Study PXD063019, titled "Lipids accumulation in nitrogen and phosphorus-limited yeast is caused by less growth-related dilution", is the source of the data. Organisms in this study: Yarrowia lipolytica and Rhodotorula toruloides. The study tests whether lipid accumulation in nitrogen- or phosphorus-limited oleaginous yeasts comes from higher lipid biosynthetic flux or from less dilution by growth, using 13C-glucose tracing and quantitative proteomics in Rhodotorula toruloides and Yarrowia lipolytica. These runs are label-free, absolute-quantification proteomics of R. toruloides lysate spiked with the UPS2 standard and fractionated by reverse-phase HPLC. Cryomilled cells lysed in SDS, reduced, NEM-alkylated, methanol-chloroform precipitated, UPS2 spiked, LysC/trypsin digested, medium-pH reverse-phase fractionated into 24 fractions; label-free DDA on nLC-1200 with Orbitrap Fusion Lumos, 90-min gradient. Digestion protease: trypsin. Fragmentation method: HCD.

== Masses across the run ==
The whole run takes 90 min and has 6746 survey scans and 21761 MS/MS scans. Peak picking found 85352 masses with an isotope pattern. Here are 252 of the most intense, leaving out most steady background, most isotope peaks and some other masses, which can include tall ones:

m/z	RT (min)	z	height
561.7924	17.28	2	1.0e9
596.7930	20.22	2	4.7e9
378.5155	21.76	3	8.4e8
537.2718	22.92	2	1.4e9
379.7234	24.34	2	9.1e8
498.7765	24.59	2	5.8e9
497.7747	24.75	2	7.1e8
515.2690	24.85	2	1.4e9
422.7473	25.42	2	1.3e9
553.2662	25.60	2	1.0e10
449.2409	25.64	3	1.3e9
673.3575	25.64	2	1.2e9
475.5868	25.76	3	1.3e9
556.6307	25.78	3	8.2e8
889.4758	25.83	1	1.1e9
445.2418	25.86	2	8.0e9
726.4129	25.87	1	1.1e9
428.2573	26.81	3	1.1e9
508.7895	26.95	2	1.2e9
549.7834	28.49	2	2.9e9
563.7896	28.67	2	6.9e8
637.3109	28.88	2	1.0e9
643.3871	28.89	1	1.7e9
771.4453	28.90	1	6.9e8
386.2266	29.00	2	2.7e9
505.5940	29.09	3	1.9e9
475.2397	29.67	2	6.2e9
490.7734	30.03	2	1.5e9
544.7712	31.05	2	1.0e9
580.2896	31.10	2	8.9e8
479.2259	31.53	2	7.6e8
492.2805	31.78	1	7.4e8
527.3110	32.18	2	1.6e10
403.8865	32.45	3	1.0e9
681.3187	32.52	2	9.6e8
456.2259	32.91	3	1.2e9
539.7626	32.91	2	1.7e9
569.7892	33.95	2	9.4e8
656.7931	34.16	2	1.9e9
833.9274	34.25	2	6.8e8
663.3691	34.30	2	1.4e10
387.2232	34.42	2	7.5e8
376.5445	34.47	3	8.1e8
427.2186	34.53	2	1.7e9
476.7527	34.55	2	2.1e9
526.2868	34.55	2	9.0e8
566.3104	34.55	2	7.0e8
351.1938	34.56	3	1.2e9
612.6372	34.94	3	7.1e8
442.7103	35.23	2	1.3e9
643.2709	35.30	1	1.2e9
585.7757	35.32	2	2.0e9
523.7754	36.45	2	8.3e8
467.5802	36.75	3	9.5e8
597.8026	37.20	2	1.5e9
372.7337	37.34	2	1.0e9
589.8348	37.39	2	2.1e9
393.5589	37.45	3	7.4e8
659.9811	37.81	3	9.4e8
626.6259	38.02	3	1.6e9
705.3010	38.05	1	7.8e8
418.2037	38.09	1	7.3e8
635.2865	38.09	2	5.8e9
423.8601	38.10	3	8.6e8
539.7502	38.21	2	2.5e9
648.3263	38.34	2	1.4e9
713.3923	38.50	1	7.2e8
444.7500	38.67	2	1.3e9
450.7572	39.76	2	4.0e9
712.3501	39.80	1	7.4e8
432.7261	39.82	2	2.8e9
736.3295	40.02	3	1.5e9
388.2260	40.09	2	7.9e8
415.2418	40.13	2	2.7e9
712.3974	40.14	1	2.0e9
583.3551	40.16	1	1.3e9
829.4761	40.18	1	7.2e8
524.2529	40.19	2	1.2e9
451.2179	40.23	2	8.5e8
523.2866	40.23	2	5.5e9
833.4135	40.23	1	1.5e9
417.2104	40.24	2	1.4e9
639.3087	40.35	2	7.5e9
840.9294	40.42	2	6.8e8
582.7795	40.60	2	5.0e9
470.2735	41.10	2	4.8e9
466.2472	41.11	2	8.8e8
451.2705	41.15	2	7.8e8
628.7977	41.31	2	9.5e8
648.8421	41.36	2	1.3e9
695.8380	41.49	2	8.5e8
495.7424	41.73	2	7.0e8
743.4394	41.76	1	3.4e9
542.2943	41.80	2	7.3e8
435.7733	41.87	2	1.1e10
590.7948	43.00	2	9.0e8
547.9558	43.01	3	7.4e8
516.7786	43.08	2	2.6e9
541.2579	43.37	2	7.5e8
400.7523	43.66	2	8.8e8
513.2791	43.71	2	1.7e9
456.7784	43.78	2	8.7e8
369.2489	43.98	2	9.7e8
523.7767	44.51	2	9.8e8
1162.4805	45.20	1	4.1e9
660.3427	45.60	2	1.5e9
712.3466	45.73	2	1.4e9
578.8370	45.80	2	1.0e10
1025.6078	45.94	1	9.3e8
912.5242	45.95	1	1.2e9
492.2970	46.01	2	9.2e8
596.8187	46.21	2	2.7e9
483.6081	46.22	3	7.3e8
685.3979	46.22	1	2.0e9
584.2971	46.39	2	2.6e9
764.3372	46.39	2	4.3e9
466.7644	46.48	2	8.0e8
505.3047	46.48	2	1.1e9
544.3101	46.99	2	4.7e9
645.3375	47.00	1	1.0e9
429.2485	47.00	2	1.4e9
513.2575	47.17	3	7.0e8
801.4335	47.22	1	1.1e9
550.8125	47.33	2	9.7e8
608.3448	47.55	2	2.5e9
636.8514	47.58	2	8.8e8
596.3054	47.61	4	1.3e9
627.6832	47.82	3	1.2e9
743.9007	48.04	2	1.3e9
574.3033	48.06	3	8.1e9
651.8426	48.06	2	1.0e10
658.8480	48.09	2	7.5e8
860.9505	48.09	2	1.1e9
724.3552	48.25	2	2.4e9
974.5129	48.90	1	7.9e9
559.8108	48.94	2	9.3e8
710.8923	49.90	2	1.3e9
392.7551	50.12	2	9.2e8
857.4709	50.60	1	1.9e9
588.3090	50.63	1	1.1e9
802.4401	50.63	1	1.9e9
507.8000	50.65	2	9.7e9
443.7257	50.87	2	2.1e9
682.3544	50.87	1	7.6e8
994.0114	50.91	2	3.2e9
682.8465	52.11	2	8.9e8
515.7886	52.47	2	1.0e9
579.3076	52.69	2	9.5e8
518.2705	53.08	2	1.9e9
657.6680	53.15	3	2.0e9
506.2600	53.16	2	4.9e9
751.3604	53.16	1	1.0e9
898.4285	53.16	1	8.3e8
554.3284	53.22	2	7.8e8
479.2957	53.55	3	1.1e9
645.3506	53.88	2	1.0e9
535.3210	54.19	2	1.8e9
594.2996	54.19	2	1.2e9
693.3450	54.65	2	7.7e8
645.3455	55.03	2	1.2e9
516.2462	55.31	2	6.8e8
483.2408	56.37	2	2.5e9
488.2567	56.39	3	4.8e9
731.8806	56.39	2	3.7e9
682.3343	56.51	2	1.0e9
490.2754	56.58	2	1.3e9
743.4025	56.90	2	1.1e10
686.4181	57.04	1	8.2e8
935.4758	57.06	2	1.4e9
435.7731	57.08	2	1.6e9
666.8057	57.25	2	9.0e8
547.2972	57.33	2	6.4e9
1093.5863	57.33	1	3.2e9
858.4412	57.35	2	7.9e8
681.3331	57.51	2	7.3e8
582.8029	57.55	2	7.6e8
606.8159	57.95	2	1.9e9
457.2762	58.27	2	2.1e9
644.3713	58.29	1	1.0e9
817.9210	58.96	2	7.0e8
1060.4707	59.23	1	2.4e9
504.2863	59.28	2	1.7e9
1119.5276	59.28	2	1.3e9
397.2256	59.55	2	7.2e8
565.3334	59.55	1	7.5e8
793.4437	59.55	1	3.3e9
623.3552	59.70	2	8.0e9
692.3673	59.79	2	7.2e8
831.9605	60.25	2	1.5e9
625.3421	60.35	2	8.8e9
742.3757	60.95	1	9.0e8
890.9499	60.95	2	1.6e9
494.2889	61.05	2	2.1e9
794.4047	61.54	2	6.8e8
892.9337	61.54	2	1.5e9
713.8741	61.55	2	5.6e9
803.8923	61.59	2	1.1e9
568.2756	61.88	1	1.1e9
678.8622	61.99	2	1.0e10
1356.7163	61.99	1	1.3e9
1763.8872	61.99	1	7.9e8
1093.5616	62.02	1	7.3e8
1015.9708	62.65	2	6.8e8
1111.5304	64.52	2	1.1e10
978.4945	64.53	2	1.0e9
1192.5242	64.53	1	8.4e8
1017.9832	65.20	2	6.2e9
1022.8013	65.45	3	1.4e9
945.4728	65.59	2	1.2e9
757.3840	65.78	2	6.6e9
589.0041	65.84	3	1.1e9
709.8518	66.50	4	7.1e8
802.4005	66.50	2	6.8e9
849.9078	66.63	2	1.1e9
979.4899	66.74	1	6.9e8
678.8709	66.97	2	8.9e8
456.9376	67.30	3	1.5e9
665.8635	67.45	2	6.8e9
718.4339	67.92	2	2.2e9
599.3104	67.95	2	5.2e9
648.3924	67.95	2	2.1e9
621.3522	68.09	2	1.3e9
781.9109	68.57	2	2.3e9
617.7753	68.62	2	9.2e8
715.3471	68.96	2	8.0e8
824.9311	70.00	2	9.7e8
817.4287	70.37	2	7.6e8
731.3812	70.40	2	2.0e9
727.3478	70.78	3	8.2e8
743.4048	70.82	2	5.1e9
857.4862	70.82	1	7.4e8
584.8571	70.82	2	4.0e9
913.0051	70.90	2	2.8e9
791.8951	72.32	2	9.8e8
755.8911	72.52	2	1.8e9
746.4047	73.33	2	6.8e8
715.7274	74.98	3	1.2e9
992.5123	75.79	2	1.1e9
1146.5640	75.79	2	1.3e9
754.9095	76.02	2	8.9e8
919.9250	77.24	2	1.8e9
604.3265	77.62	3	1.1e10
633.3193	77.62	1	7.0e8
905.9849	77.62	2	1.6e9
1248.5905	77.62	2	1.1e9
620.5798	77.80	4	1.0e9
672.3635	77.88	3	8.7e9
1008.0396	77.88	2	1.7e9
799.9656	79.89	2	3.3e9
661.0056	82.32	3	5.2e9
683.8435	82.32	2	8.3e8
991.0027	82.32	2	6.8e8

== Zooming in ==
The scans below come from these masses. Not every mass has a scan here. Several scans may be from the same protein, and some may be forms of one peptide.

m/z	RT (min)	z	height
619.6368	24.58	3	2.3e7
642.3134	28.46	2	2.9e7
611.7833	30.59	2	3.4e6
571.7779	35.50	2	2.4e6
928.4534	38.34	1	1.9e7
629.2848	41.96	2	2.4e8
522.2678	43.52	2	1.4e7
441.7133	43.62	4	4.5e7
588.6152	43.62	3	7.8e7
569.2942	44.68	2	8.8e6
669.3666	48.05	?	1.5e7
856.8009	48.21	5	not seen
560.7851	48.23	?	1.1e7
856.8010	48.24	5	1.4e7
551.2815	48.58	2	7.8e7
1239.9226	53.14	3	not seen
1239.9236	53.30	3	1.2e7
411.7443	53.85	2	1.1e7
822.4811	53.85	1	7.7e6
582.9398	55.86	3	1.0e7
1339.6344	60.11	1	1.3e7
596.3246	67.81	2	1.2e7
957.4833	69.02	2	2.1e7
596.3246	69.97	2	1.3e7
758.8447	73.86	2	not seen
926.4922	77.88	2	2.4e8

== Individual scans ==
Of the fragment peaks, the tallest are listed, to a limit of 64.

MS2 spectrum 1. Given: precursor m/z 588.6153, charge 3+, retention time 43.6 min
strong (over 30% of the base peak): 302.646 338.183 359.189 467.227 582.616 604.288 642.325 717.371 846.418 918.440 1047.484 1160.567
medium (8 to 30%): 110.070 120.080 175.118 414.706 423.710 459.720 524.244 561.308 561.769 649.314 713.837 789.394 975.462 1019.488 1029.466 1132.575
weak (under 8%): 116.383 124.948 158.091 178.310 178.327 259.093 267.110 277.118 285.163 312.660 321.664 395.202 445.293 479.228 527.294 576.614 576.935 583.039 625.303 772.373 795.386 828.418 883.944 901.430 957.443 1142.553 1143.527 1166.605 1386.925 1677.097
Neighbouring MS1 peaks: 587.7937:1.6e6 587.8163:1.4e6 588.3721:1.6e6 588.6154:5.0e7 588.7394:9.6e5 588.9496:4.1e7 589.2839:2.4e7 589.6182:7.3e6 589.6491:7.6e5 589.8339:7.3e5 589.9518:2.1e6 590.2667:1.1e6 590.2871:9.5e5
Likeliest peptide: QRIEDFEELHEYR, probability 0.99
Matched peaks: 110.07: imm(H), 120.08: imm(F), 158.09: y(1)-NH3, 175.12: y(1), 259.09: int(EE), 267.11: int(HE), 277.12: int(FE), 285.16: b(2), 302.65: y(4)^2, 312.66: b(5)-H2O^2, 321.66: b(5)^2, 338.18: y(2), 359.19: y(5)^2, 395.20: b(6)^2, 414.71: y(6)-H2O^2, 423.71: y(6)^2, 459.72: b(7)^2, 467.23: y(3), 479.23: y(7)-H2O^2, 524.24: b(8)^2, 527.29: b(4), 561.77: y(8)^2, 582.62: parent-H2O^3, 604.29: y(4), 625.30: b(5)-NH3, 642.33: b(5), 649.31: b(10)^2, 713.84: b(11)^2, 717.37: y(5), 772.37: b(6)-NH3, 789.39: b(6), 828.42: y(6)-H2O, 846.42: y(6), 918.44: b(7), 957.44: y(7)-H2O, 975.46: y(7), 1019.49: a(8), 1029.47: b(8)-H2O, 1047.48: b(8), 1132.58: a(9), 1142.55: b(9)-H2O, 1143.53: b(9)-NH3, 1160.57: b(9)

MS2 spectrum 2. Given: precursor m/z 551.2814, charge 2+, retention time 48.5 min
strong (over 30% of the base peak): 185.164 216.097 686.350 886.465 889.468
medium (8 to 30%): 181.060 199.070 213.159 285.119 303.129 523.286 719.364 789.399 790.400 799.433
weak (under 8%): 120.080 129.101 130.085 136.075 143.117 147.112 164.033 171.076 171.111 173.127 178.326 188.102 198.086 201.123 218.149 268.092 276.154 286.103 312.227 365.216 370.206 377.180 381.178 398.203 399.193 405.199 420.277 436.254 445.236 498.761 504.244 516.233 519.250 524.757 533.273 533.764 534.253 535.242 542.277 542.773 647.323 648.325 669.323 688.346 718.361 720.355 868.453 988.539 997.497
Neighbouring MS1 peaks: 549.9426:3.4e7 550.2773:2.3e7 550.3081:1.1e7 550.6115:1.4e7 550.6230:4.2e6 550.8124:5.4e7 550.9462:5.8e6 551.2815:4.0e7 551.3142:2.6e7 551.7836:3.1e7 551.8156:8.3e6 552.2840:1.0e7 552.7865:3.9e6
Likeliest peptide: SQSLYSAFAK, probability 0.99
Matched peaks: 120.08: imm(F), 129.10: y(1)-H2O, 130.09: y(1)-NH3, 136.08: imm(Y), 147.11: y(1), 188.10: a(2), 198.09: b(2)-H2O, 199.07: b(2)-NH3, 201.12: y(2)-NH3, 216.10: b(2), 218.15: y(2), 285.12: b(3)-H2O, 286.10: b(3)-NH3, 303.13: b(3), 365.22: y(3), 377.18: int(SAFA), 398.20: b(4)-H2O, 436.25: y(4), 498.76: y(9)-H2O^2, 523.29: y(5), 542.28: parent-H2O^2, 542.77: parent-NH3^2, 669.32: y(6)-NH3, 686.35: y(6), 799.43: y(7), 868.45: y(8)-H2O, 886.47: y(8), 997.50: y(9)-NH3
Likely also present: LVVAAIEEEK (2+), giving 213.16: b(2), 276.15: y(2), 312.23: b(3), 405.20: y(3), 647.32: y(5), 718.36: y(6), 789.40: y(7)

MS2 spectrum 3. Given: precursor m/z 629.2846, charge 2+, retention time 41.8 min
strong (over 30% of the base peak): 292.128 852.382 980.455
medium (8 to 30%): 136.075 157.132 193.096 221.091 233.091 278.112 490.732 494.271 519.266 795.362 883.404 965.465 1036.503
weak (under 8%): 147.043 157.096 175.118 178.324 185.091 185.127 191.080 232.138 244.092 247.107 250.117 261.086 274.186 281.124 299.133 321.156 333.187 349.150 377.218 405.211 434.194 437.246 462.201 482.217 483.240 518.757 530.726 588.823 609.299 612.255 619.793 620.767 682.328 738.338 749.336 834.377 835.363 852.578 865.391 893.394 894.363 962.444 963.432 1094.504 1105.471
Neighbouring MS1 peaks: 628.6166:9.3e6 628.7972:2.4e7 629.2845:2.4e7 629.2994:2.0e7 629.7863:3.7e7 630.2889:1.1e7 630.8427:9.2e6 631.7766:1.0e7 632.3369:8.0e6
Likeliest peptide: YNPSNYWTGR, probability 0.99
Matched peaks: 136.08: imm(Y), 175.12: y(1), 232.14: y(2), 250.12: a(2), 261.09: b(2)-NH3, 278.11: b(2), 281.12: int(NPS-H2O), 299.13: int(NPS), 333.19: y(3), 462.20: b(4), 482.22: y(8)-NH3^2, 490.73: y(8)^2, 519.27: y(4), 620.77: parent-NH3^2, 682.33: y(5), 865.39: y(7)-H2O, 883.40: y(7), 962.44: y(8)-H2O, 963.43: y(8)-NH3, 980.46: y(8), 1094.50: y(9)

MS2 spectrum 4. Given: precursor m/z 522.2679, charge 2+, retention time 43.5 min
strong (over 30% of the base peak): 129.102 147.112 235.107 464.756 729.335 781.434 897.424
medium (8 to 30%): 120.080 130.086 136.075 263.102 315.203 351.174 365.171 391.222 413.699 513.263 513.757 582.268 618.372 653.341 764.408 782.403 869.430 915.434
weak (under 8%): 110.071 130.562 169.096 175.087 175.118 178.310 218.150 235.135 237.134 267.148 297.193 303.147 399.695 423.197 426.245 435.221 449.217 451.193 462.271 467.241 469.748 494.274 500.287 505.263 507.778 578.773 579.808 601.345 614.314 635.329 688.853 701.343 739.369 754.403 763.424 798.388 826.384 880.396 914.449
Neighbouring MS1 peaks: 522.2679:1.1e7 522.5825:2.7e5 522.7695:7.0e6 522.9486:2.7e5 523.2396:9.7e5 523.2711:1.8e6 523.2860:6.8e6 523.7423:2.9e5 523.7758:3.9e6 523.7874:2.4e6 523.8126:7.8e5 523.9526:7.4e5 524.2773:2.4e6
Likeliest peptide: DFYRFPAK, probability 0.99
Matched peaks: 120.08: imm(F), 129.10: y(1)-H2O, 130.09: y(1)-NH3, 136.08: imm(Y), 147.11: y(1), 169.10: int(PA), 218.15: y(2), 235.11: a(2), 263.10: b(2), 297.19: y(3)-H2O, 315.20: y(3), 365.17: b(5)^2, 391.22: y(6)^2, 413.70: b(6)^2, 449.22: b(7)^2, 462.27: y(4), 464.76: y(7)^2, 467.24: int(FYR), 513.26: parent-H2O^2, 513.76: parent-NH3^2, 582.27: b(4), 601.35: y(5)-NH3, 618.37: y(5), 701.34: a(5), 729.34: b(5), 764.41: y(6)-NH3, 781.43: y(6), 798.39: a(6), 826.38: b(6), 869.43: a(7), 880.40: b(7)-NH3, 897.42: b(7)

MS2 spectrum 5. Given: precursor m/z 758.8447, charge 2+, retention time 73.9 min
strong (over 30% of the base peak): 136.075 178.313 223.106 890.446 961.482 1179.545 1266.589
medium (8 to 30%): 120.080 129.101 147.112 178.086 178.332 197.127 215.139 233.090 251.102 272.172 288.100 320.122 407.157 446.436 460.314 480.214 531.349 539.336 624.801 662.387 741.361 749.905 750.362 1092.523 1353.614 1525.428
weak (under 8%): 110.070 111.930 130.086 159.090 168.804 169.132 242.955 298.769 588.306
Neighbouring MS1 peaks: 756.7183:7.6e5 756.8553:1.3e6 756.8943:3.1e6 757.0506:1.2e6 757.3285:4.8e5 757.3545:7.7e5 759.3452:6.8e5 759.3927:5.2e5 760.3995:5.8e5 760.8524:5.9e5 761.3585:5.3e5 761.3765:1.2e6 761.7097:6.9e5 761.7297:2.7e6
Likeliest peptide: YSSSMAC(nem)MASIIK, probability 0.99
Matched peaks: 129.10: y(1)-H2O, 130.09: y(1)-NH3, 136.08: imm(Y), 147.11: y(1), 223.11: a(2), 233.09: b(2)-H2O, 251.10: b(2), 320.12: b(3)-H2O, 407.16: b(4)-H2O, 460.31: y(4), 531.35: y(5), 662.39: y(6), 890.45: y(7), 961.48: y(8), 1092.52: y(9), 1179.55: y(10), 1266.59: y(11), 1353.61: y(12)

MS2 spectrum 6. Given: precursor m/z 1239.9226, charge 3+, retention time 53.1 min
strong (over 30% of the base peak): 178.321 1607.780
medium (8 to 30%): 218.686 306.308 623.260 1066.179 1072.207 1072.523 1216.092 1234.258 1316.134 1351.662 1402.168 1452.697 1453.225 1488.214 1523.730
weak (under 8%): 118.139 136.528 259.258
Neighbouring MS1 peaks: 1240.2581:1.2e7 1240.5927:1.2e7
Likeliest peptide: MDVGTPAAATTAAEEEEAPSATTENAAPVPPQPRPSR, probability 0.60
Matched peaks: 1216.09: y(23)^2, 1234.26: parent-NH3^3, 1316.13: y(25)^2, 1351.66: y(26)^2, 1402.17: y(27)^2, 1452.70: y(28)^2, 1488.21: y(29)^2, 1523.73: y(30)^2, 1607.78: y(32)^2

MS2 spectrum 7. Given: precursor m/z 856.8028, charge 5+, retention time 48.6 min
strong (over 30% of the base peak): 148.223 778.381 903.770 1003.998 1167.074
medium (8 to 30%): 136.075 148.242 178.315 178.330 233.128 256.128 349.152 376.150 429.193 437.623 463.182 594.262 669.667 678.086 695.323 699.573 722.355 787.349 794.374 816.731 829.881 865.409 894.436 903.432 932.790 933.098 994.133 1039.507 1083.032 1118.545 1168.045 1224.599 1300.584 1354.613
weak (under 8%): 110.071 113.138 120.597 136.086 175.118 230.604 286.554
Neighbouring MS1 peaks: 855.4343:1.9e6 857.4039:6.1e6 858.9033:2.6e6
Likeliest peptide: AQHEQTVAQSGYGQSPYDPASAPVQHVETAGEGEEDVVRR, probability 0.90
Matched peaks: 110.07: imm(H), 136.08: imm(Y), 175.12: y(1), 256.13: int(PAS), 349.15: int(YGQ), 376.15: int(PYD), 463.18: int(SPYD), 594.26: b(5), 669.67: y(18)^3, 722.36: y(20)^3, 778.38: y(22)^3, 794.37: b(7), 816.73: y(23)^3, 865.41: b(8), 903.43: y(25)^3, 903.77: y(25)^3 M+1, 994.13: y(28)^3, 1004.00: y(18)^2, 1039.51: y(19)^2, 1083.03: y(20)^2, 1118.55: y(21)^2, 1167.07: y(22)^2, 1224.60: y(23)^2, 1300.58: b(12)

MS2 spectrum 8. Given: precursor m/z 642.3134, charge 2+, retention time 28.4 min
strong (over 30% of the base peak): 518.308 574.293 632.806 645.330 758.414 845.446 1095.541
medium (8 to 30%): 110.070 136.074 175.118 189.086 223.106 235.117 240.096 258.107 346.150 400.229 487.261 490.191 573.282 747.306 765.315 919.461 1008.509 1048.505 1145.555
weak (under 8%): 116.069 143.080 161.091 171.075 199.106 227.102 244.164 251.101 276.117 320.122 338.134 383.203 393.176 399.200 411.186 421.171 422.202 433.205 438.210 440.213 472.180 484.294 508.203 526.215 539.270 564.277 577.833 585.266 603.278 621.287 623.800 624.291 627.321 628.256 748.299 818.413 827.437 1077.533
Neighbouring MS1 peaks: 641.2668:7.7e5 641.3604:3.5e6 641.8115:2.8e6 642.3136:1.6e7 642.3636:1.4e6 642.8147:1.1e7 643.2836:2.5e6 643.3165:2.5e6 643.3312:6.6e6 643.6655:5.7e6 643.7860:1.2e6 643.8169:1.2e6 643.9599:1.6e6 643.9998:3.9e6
Likeliest peptide: STSYSIASSPQR, probability 0.99
Matched peaks: 136.07: imm(Y), 161.09: a(2), 171.08: b(2)-H2O, 175.12: y(1), 189.09: b(2), 223.11: int(SY-CO), 251.10: int(SY), 258.11: b(3)-H2O, 276.12: b(3), 320.12: int(SYS-H2O), 338.13: int(SYS), 383.20: y(3)-NH3, 400.23: y(3), 421.17: b(4)-H2O, 487.26: y(4), 508.20: b(5)-H2O, 526.22: b(5), 539.27: y(10)-H2O^2, 574.29: y(5), 621.29: b(6)-H2O, 627.32: y(6)-H2O, 645.33: y(6), 758.41: y(7), 827.44: y(8)-H2O, 845.45: y(8), 1008.51: y(9), 1077.53: y(10)-H2O, 1095.54: y(10)

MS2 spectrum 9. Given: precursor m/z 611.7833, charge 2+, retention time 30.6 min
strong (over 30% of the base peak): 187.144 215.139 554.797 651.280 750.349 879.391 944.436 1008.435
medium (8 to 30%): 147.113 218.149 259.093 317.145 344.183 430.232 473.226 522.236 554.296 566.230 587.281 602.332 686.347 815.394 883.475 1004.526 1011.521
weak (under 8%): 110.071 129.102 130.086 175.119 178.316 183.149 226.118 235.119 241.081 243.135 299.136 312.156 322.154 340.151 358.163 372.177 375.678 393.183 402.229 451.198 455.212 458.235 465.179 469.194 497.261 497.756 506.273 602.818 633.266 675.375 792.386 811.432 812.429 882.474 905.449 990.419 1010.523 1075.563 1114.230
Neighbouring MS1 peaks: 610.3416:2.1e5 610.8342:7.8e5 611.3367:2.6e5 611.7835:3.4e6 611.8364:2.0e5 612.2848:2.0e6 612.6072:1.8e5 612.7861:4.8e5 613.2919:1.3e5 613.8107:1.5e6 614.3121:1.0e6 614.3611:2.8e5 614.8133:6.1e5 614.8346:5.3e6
Likeliest peptide: TLEEVEAEM(ox)R, probability 0.99
Matched peaks: 175.12: y(1), 187.14: a(2), 215.14: b(2), 241.08: int(EE-H2O), 243.14: int(LE), 259.09: int(EE), 322.15: y(2), 340.15: int(EEV-H2O), 344.18: b(3), 358.16: int(EEV), 372.18: int(LEE), 375.68: y(6)^2, 451.20: y(3), 455.21: b(4)-H2O, 458.24: y(4)-CH4SO, 473.23: b(4), 522.24: y(4), 587.28: y(5)-CH4SO, 633.27: y(5)-H2O, 651.28: y(5), 686.35: y(6)-CH4SO, 750.35: y(6), 815.39: y(7)-CH4SO, 879.39: y(7), 944.44: y(8)-CH4SO, 990.42: y(8)-H2O, 1008.44: y(8)

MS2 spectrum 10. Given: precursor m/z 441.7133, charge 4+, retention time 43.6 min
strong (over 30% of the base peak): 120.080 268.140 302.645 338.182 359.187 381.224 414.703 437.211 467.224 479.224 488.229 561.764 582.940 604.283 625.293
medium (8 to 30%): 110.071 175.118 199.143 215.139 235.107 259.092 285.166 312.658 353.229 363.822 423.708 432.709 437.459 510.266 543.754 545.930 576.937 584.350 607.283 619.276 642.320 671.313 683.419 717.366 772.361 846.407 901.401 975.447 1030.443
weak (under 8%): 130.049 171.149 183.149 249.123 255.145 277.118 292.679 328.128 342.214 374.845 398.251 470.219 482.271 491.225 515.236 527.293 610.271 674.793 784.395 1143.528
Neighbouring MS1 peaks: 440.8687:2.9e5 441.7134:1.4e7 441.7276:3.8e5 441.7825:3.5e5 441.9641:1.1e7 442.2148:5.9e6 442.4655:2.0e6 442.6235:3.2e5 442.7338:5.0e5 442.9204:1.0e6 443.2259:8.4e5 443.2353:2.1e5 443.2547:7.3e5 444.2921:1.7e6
Same neutral mass as scan 1, at another charge and at about the same time. Shared peaks include that scan's y(4), y(4)^2, y(5), y(5)^2, y(6), y(6)^2, y(7) and y(8)^2.
Likeliest peptide: QRIEDFEELHEYR, probability 0.99
Matched peaks: 110.07: imm(H), 120.08: imm(F), 175.12: y(1), 249.12: int(FE-CO), 255.15: b(4)-H2O^2, 259.09: int(EE), 268.14: b(2)-NH3, 277.12: int(FE), 285.17: b(2), 302.65: y(4)^2, 312.66: b(5)-H2O^2, 338.18: y(2), 359.19: y(5)^2, 374.85: y(8)^3, 381.22: b(3)-NH3, 398.25: b(3), 414.70: y(6)-H2O^2, 423.71: y(6)^2, 437.21: parent-H2O^4, 437.46: parent-NH3^4, 467.22: y(3), 479.22: y(7)-H2O^2, 488.23: y(7)^2, 510.27: b(4)-NH3, 515.24: b(8)-H2O^2, 527.29: b(4), 545.93: y(12)^3, 561.76: y(8)^2, 604.28: y(4), 610.27: y(9)-H2O^2, 619.28: y(9)^2, 625.29: b(5)-NH3, 642.32: b(5), 674.79: y(10)-H2O^2, 717.37: y(5), 772.36: b(6)-NH3, 846.41: y(6), 901.40: b(7)-NH3, 975.45: y(7), 1030.44: b(8)-NH3, 1143.53: b(9)-NH3

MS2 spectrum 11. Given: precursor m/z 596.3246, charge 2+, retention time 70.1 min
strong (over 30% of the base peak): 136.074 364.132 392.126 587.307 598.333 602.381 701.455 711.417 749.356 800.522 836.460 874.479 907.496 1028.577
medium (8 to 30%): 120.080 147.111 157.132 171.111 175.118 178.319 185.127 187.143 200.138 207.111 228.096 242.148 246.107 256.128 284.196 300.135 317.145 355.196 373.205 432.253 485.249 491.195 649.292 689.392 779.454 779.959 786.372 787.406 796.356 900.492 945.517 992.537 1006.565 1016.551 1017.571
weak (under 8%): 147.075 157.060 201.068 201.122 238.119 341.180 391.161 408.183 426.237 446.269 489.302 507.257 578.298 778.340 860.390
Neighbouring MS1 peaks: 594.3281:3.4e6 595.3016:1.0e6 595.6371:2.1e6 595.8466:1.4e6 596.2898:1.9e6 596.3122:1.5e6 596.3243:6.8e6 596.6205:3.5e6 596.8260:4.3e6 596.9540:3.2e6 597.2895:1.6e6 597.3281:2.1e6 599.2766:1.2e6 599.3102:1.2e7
Likeliest peptide: YC(nem)VVLQTLK, probability 0.99
Matched peaks: 136.07: imm(Y), 147.11: y(1), 364.13: a(2), 392.13: b(2), 489.30: y(4), 491.20: b(3), 602.38: y(5), 701.46: y(6), 800.52: y(7), 1028.58: y(8)

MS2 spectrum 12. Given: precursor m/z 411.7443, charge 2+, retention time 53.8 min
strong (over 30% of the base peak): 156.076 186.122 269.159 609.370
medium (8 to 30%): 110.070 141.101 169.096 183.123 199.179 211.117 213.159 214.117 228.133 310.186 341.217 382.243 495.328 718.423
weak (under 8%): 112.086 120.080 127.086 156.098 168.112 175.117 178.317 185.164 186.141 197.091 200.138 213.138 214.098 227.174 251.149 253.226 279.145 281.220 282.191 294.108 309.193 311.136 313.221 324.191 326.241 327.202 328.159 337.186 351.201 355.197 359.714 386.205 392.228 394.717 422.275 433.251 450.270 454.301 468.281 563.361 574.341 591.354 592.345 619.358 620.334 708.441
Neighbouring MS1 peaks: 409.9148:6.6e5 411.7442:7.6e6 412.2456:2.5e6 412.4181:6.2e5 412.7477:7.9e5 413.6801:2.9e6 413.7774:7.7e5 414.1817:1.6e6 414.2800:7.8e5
Likeliest peptide: NVNLLLH, probability 0.99
Matched peaks: 110.07: imm(H), 156.08: y(1), 186.12: a(2), 197.09: b(2)-NH3, 199.18: int(LL-CO), 200.14: int(NL-CO), 214.12: b(2), 227.17: int(LL), 228.13: int(NL), 251.15: y(2)-H2O, 269.16: y(2), 311.14: b(3)-NH3, 327.20: int(VNL), 328.16: b(3), 341.22: int(NLL), 382.24: y(3), 454.30: int(NLLL), 495.33: y(4), 592.35: y(5)-NH3, 609.37: y(5), 708.44: y(6)

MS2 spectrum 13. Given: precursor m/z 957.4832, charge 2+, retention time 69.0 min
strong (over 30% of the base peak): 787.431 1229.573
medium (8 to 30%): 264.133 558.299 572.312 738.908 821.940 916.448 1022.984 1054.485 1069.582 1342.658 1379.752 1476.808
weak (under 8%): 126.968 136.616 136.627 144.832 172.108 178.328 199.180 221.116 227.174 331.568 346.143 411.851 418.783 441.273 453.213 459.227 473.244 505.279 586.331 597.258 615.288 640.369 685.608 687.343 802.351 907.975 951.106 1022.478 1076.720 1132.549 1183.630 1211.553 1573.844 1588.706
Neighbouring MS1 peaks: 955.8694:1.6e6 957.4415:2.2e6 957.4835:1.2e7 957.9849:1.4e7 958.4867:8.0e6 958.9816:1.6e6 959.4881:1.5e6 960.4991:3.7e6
Likeliest peptide: LIVDMLPTDQTEPGQTR, probability 0.99
Matched peaks: 199.18: a(2), 227.17: b(2), 346.14: int(VDM), 441.27: b(4), 459.23: int(IVDM), 558.30: y(5), 572.31: b(5), 615.29: y(11)^2, 687.34: y(6), 916.45: y(8), 1211.55: y(11)-H2O, 1229.57: y(11), 1342.66: y(12)

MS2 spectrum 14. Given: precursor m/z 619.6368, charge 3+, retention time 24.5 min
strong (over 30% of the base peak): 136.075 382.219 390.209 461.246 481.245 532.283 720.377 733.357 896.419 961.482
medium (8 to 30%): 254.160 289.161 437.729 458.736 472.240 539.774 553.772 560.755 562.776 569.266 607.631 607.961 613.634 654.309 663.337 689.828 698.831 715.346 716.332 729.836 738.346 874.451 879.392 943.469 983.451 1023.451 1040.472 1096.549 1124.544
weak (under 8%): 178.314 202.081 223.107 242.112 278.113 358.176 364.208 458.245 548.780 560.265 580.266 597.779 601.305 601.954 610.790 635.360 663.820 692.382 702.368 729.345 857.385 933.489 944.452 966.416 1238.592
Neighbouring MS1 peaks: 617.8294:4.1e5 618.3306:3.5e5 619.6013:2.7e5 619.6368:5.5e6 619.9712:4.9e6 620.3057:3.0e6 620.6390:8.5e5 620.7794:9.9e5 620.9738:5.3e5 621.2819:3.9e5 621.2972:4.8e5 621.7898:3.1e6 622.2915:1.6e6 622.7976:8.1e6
Likeliest peptide: RPQPPSGPGSYNSAATGGR, probability 0.99
Matched peaks: 136.08: imm(Y), 202.08: int(NS), 242.11: int(PSG), 254.16: b(2), 278.11: int(YN), 289.16: y(3), 358.18: y(8)-H2O^2, 364.21: b(3)-H2O, 382.22: b(3), 390.21: y(4), 437.73: b(9)^2, 461.25: y(5), 472.24: b(10)-H2O^2, 481.25: b(10)^2, 532.28: y(6), 553.77: b(11)-H2O^2, 560.27: y(12)-H2O^2, 560.76: y(12)-NH3^2, 562.78: b(11)^2, 569.27: y(12)^2, 597.78: y(13)^2, 601.31: y(7)-H2O, 610.79: b(12)-H2O^2, 613.63: parent-H2O^3, 654.31: b(13)-H2O^2, 692.38: a(7), 698.83: b(14)^2, 702.37: b(7)-H2O, 715.35: y(8)-H2O, 716.33: y(8)-NH3, 720.38: b(7), 729.35: y(16)-H2O^2, 729.84: y(16)-NH3^2, 733.36: y(8), 738.35: y(16)^2, 874.45: b(9), 879.39: y(9)-NH3, 896.42: y(9), 933.49: a(10), 943.47: b(10)-H2O, 944.45: b(10)-NH3, 961.48: b(10), 966.42: y(10)-NH3, 983.45: y(10), 1023.45: y(11)-NH3, 1040.47: y(11), 1096.55: a(11), 1124.54: b(11), 1238.59: b(12)

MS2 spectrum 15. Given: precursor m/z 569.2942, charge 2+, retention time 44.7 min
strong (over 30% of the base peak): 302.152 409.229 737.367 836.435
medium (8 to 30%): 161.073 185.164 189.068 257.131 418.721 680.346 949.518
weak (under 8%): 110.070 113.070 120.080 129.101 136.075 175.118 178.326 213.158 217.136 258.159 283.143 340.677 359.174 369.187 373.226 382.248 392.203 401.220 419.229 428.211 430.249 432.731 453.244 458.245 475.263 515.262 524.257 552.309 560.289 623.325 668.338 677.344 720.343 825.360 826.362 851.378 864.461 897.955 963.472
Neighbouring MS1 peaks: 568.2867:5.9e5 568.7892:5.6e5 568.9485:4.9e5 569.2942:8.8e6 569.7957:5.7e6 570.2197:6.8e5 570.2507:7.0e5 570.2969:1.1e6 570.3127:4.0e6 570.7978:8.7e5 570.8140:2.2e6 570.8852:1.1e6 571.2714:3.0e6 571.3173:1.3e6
Likeliest peptide: not identified

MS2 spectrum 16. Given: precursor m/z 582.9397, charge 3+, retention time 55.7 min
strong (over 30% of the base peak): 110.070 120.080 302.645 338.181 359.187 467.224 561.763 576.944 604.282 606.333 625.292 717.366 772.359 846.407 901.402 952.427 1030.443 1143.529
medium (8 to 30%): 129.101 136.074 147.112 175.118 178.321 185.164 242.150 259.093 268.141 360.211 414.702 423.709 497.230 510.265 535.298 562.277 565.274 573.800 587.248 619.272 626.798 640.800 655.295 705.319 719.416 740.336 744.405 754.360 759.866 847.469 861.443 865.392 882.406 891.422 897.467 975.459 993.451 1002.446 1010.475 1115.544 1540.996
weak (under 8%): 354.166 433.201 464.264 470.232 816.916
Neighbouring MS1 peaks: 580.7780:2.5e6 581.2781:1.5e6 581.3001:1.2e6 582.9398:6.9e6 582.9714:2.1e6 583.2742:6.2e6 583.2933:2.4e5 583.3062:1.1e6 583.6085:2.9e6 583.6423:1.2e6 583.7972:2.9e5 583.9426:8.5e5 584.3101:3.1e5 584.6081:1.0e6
Against scan 1, this peptide measures about 17.03 Da lighter. The peaks in common include scan 1's y(4), y(4)^2, y(5), y(5)^2, y(6), y(6)^2, y(7) and y(8)^2. Moved by the same mass: scan 1's b(2) to 268.14, b(4) to 510.27, b(5) to 625.29, b(6) to 772.36, b(7) to 901.40.
Likeliest peptide: (pyro)-QRIEDFEELHEYR, probability 0.99
Matched peaks: 110.07: imm(H), 120.08: imm(F), 136.07: imm(Y), 175.12: y(1), 259.09: int(EE), 268.14: b(2), 302.65: y(4)^2, 338.18: y(2), 359.19: y(5)^2, 414.70: y(6)-H2O^2, 423.71: y(6)^2, 467.22: y(3), 510.27: b(4), 561.76: y(8)^2, 604.28: y(4), 619.27: y(9)^2, 625.29: b(5), 640.80: b(10)^2, 705.32: b(11)^2, 717.37: y(5), 740.34: y(11)^2, 772.36: b(6), 846.41: y(6), 901.40: b(7), 975.46: y(7), 1002.45: a(8), 1030.44: b(8), 1143.53: b(9)

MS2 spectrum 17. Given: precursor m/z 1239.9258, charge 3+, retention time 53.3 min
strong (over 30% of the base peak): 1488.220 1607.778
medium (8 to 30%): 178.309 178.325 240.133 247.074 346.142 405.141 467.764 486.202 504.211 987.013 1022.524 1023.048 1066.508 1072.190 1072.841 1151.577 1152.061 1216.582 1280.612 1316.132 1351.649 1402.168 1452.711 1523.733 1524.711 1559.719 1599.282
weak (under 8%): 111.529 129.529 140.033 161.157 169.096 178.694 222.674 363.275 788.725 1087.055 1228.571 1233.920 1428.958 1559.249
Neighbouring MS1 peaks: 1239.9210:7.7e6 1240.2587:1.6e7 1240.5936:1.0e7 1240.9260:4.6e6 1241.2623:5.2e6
Likeliest peptide: MDVGTPAAATTAAEEEEAPSATTENAAPVPPQPRPSR, probability 0.90
Matched peaks: 169.10: int(PA), 240.13: int(PAA), 247.07: b(2), 346.14: b(3), 467.76: y(8)^2, 486.20: b(5)-H2O, 504.21: b(5), 987.01: y(19)^2, 1022.52: y(20)^2, 1087.06: y(21)^2, 1151.58: y(22)^2, 1233.92: parent-H2O^3, 1280.61: y(24)^2, 1316.13: y(25)^2, 1351.65: y(26)^2, 1402.17: y(27)^2, 1488.22: y(29)^2, 1523.73: y(30)^2, 1559.25: y(31)^2, 1607.78: y(32)^2

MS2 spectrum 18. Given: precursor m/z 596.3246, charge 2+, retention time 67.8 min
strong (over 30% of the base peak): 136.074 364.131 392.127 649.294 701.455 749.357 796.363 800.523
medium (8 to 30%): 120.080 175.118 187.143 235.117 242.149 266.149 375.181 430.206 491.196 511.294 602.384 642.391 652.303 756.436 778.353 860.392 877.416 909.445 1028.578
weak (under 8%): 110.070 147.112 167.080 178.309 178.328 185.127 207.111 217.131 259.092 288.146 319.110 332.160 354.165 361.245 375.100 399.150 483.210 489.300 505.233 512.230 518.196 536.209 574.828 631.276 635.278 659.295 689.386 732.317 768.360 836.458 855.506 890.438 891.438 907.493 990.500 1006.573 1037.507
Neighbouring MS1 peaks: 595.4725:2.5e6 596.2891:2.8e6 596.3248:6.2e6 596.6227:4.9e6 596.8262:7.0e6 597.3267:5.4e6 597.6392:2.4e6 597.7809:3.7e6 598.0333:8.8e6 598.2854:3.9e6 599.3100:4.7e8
Same precursor as scan 11, but 2 min earlier. Shared peaks include that scan's b(2), b(3), y(1), y(4), y(5), y(6), y(7) and y(8).
Likeliest peptide: YC(nem)VVLQTLK, probability 0.99
Matched peaks: 136.07: imm(Y), 147.11: y(1), 361.25: y(3), 364.13: a(2), 392.13: b(2), 489.30: y(4), 491.20: b(3), 602.38: y(5), 701.46: y(6), 800.52: y(7), 1028.58: y(8)
Likely also present: HPADDIFIQPFNTDR (3+), giving 175.12: y(1), 235.12: b(2), 505.23: y(4), 536.21: b(5), 649.29: b(6), 652.30: y(5), 749.36: y(6), 796.36: b(7), 877.42: y(7), 909.45: b(8), 990.50: y(8), 1037.51: b(9)

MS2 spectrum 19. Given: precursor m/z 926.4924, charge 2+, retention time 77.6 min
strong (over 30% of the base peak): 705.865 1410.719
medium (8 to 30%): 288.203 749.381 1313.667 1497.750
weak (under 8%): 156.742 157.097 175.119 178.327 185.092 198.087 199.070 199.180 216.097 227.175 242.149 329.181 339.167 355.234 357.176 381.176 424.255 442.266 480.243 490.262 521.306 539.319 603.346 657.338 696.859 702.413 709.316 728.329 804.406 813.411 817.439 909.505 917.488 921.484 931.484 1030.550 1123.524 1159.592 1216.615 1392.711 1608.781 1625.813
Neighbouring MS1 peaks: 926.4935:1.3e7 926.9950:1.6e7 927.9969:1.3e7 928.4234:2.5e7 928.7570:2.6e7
Likeliest peptide: LLQSPPGEVNDVLSDLR, probability 0.99
Matched peaks: 157.10: int(SP-CO), 175.12: y(1), 185.09: int(SP), 198.09: int(QS-H2O), 199.18: a(2), 216.10: int(QS), 227.18: b(2), 242.15: int(LQ), 288.20: y(2), 329.18: int(LQS), 339.17: int(SPPG), 355.23: b(3), 381.18: int(PPGE), 424.26: b(4)-H2O, 442.27: b(4), 480.24: int(PPGEV), 490.26: y(4), 521.31: b(5)-H2O, 539.32: b(5), 603.35: y(5), 657.34: y(12)^2, 696.86: y(13)-H2O^2, 702.41: y(6), 705.87: y(13)^2, 749.38: y(14)^2, 804.41: y(15)-H2O^2, 813.41: y(15)^2, 817.44: y(7), 917.49: parent-H2O^2, 931.48: y(8), 1030.55: y(9), 1159.59: y(10), 1216.62: y(11), 1313.67: y(12), 1392.71: y(13)-H2O, 1410.72: y(13), 1497.75: y(14), 1608.78: y(15)-NH3, 1625.81: y(15)

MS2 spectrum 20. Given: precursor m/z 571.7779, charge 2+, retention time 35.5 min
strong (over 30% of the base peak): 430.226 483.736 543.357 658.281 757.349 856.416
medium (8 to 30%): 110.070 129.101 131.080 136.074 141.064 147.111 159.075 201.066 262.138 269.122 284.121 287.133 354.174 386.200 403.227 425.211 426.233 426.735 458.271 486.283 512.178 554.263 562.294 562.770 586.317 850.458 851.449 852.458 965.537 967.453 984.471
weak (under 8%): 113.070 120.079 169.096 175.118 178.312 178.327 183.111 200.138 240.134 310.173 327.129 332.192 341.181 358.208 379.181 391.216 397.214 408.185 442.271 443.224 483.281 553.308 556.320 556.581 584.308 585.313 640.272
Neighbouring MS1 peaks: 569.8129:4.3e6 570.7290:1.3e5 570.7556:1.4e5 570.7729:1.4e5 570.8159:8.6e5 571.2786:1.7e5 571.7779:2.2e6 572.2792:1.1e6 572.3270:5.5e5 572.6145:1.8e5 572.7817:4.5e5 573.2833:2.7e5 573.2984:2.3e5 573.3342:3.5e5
Likeliest peptide: GTQVVC(nem)PADK, probability 0.99
Matched peaks: 129.10: y(1)-H2O, 131.08: a(2), 141.06: b(2)-H2O, 147.11: y(1), 159.08: b(2), 169.10: int(PA), 262.14: y(2), 269.12: b(3)-H2O, 284.12: int(PAD), 287.13: b(3), 358.21: a(4), 379.18: y(6)^2, 386.20: b(4), 430.23: y(4), 483.74: y(8)-H2O^2, 512.18: int(C(nem)PAD), 562.77: parent-H2O^2, 640.27: y(5)-H2O, 658.28: y(5), 757.35: y(6), 856.42: y(7), 967.45: y(8)-NH3, 984.47: y(8)

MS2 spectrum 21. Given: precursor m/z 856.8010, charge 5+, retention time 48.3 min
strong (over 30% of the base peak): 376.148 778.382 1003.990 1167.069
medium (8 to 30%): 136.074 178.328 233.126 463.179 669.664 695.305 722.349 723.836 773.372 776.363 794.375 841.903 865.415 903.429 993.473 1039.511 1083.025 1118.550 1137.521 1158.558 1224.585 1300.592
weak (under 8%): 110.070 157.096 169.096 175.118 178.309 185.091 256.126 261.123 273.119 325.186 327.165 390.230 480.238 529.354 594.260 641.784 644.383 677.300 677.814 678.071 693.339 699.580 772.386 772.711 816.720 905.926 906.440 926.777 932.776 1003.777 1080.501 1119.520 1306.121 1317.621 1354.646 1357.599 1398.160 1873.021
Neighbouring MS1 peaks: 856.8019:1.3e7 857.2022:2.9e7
Same precursor as scan 7 and at about the same time. The peaks in common include that scan's y(20)^2, y(20)^3, y(21)^2, y(22)^2, y(22)^3, y(23)^2, y(23)^3 and y(25)^3.
Likeliest peptide: AQHEQTVAQSGYGQSPYDPASAPVQHVETAGEGEEDVVRR, probability 0.99
Matched peaks: 110.07: imm(H), 136.07: imm(Y), 157.10: int(SP-CO), 169.10: int(PA), 175.12: y(1), 185.09: int(SP), 233.13: int(PY-CO), 256.13: int(PAS), 261.12: int(PY), 273.12: int(QSG), 325.19: int(PVQ), 327.17: int(PASA), 376.15: int(PYD), 463.18: int(SPYD), 480.24: y(8)^2, 529.35: y(4), 594.26: b(5), 641.78: b(12)-H2O^2, 644.38: y(5), 669.66: y(18)^3, 677.30: b(6)-H2O, 693.34: y(19)^3, 695.31: b(6), 722.35: y(20)^3, 723.84: y(13)^2, 773.37: y(14)^2, 776.36: b(7)-H2O, 778.38: y(22)^3, 794.38: b(7), 816.72: y(23)^3, 841.90: y(15)^2, 865.42: b(8), 903.43: y(25)^3, 905.93: y(16)^2, 993.47: b(9), 1003.99: y(18)^2, 1039.51: y(19)^2, 1080.50: b(10), 1083.03: y(20)^2, 1118.55: y(21)^2, 1119.52: b(11)-H2O, 1137.52: b(11), 1158.56: y(22)-NH3^2, 1167.07: y(22)^2, 1224.59: y(23)^2, 1300.59: b(12), 1306.12: y(24)^2, 1317.62: y(12), 1354.65: y(25)^2, 1357.60: b(13), 1398.16: y(26)^2

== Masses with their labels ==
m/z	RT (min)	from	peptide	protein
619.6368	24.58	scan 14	RPQPPSGPGSYNSAATGGR	BY PROTMAP: gi|472588406|gb|EMS25878.1| cell wall integrity signaling protein [Rhodosporidium toruloides NP11] gi|647396197|emb|CDR38221.1| RHTO0S03e06150g1_1 [Rhodosporidium toruloides] (A0A0K3C523)
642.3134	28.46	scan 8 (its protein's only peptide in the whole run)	STSYSIASSPQR	Cyclin-domain containing protein (A0A2T0A0X8) (rests on one peptide)
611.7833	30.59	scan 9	TLEEVEAEM(ox)R	BY PROTMAP: gi|472587392|gb|EMS24891.1| DNA topoisomerase 2-associated protein PAT1 [Rhodosporidium toruloides NP11] gi|647401322|emb|CDR47487.1| RHTO0S14e04192g1_1 [Rhodosporidium toruloides] (A0A0K3C7F9)
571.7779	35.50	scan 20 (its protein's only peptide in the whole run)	GTQVVC(nem)PADK	18S rRNA aminocarboxypropyltransferase (A0A0K3CBP4) (rests on one peptide)
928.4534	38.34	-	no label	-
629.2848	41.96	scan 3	YNPSNYWTGR	F-actin-capping protein subunit alpha (A0A2S9ZY01)
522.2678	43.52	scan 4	DFYRFPAK	BY PROTMAP: gi|472587012|gb|EMS24511.1| dihydroorotase [Rhodosporidium toruloides NP11] gi|647394803|emb|CDR36037.1| RHTO0S01e12794g1_1 [Rhodosporidium toruloides] (A0A0K3C8W9)
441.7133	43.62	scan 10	QRIEDFEELHEYR	Pre-mRNA-splicing factor CLF1 (A0A511KB38)
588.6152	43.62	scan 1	QRIEDFEELHEYR	Pre-mRNA-splicing factor CLF1 (A0A511KB38)
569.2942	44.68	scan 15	no label	-
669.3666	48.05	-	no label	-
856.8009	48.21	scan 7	AQHEQTVAQSGYGQSPYDPASAPVQHVETAGEGEEDVVRR	BY PROTMAP: gi|472588406|gb|EMS25878.1| cell wall integrity signaling protein [Rhodosporidium toruloides NP11] gi|647396197|emb|CDR38221.1| RHTO0S03e06150g1_1 [Rhodosporidium toruloides] (A0A0K3C523)
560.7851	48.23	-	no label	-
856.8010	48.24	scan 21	AQHEQTVAQSGYGQSPYDPASAPVQHVETAGEGEEDVVRR	BY PROTMAP: gi|472588406|gb|EMS25878.1| cell wall integrity signaling protein [Rhodosporidium toruloides NP11] gi|647396197|emb|CDR38221.1| RHTO0S03e06150g1_1 [Rhodosporidium toruloides] (A0A0K3C523)
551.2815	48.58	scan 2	SQSLYSAFAK	Pre-mRNA-splicing factor CLF1 (A0A511KB38)
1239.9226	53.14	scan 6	MDVGTPAAATTAAEEEEAPSATTENAAPVPPQPRPSR (uncertain)	F-actin-capping protein subunit alpha (A0A2S9ZY01), if the peptide is right
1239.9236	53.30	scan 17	MDVGTPAAATTAAEEEEAPSATTENAAPVPPQPRPSR	F-actin-capping protein subunit alpha (A0A2S9ZY01)
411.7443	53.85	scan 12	NVNLLLH	BY PROTMAP: gi|472587392|gb|EMS24891.1| DNA topoisomerase 2-associated protein PAT1 [Rhodosporidium toruloides NP11] gi|647401322|emb|CDR47487.1| RHTO0S14e04192g1_1 [Rhodosporidium toruloides] (A0A0K3C7F9)
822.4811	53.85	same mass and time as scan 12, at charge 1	NVNLLLH	BY PROTMAP: gi|472587392|gb|EMS24891.1| DNA topoisomerase 2-associated protein PAT1 [Rhodosporidium toruloides NP11] gi|647401322|emb|CDR47487.1| RHTO0S14e04192g1_1 [Rhodosporidium toruloides] (A0A0K3C7F9)
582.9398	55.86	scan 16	(pyro)-QRIEDFEELHEYR	Pre-mRNA-splicing factor CLF1 (A0A511KB38)
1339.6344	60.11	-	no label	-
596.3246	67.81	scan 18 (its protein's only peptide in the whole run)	YC(nem)VVLQTLK	OsmC family protein (A0A511KCX9) (rests on one peptide)
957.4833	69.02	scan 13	LIVDMLPTDQTEPGQTR	BY PROTMAP: gi|472588406|gb|EMS25878.1| cell wall integrity signaling protein [Rhodosporidium toruloides NP11] gi|647396197|emb|CDR38221.1| RHTO0S03e06150g1_1 [Rhodosporidium toruloides] (A0A0K3C523)
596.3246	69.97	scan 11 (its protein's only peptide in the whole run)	YC(nem)VVLQTLK	OsmC family protein (A0A511KCX9) (rests on one peptide)
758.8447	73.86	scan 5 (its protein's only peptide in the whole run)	YSSSMAC(nem)MASIIK	AAC1 (rests on one peptide)
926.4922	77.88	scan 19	LLQSPPGEVNDVLSDLR	F-actin-capping protein subunit alpha (A0A2S9ZY01)

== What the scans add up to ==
- Scans 1, 2, 10 and 16: 2 peptides of Pre-mRNA-splicing factor CLF1 (Rt10032_c03g1578, A0A511KB38). These scans cover residues 41-53 and 245-254 of its 745 residues.
- Scans 3, 17 and 19: 3 peptides of F-actin-capping protein subunit alpha (AAT19DRAFT_10760, A0A2S9ZY01). These scans cover residues 98-114, 337-373 and 384-393 of its 504 residues. Scan 6 may belong here too.
- Scans 7, 13, 14 and 21: 3 peptides of BY PROTMAP: gi|472588406|gb|EMS25878.1| cell wall integrity signaling protein [Rhodosporidium toruloides NP11] gi|647396197|emb|CDR38221.1| RHTO0S03e06150g1_1 [Rhodosporidium toruloides] (FGENESH: predicted gene_1.615, A0A0K3C523). These scans cover residues 198-214, 429-468 and 688-706 of its 852 residues.
- Scans 9 and 12: 2 peptides of BY PROTMAP: gi|472587392|gb|EMS24891.1| DNA topoisomerase 2-associated protein PAT1 [Rhodosporidium toruloides NP11] gi|647401322|emb|CDR47487.1| RHTO0S14e04192g1_1 [Rhodosporidium toruloides] (FGENESH: predicted gene_2.669, A0A0K3C7F9). These scans cover residues 146-155 and 1003-1009 of its 1023 residues.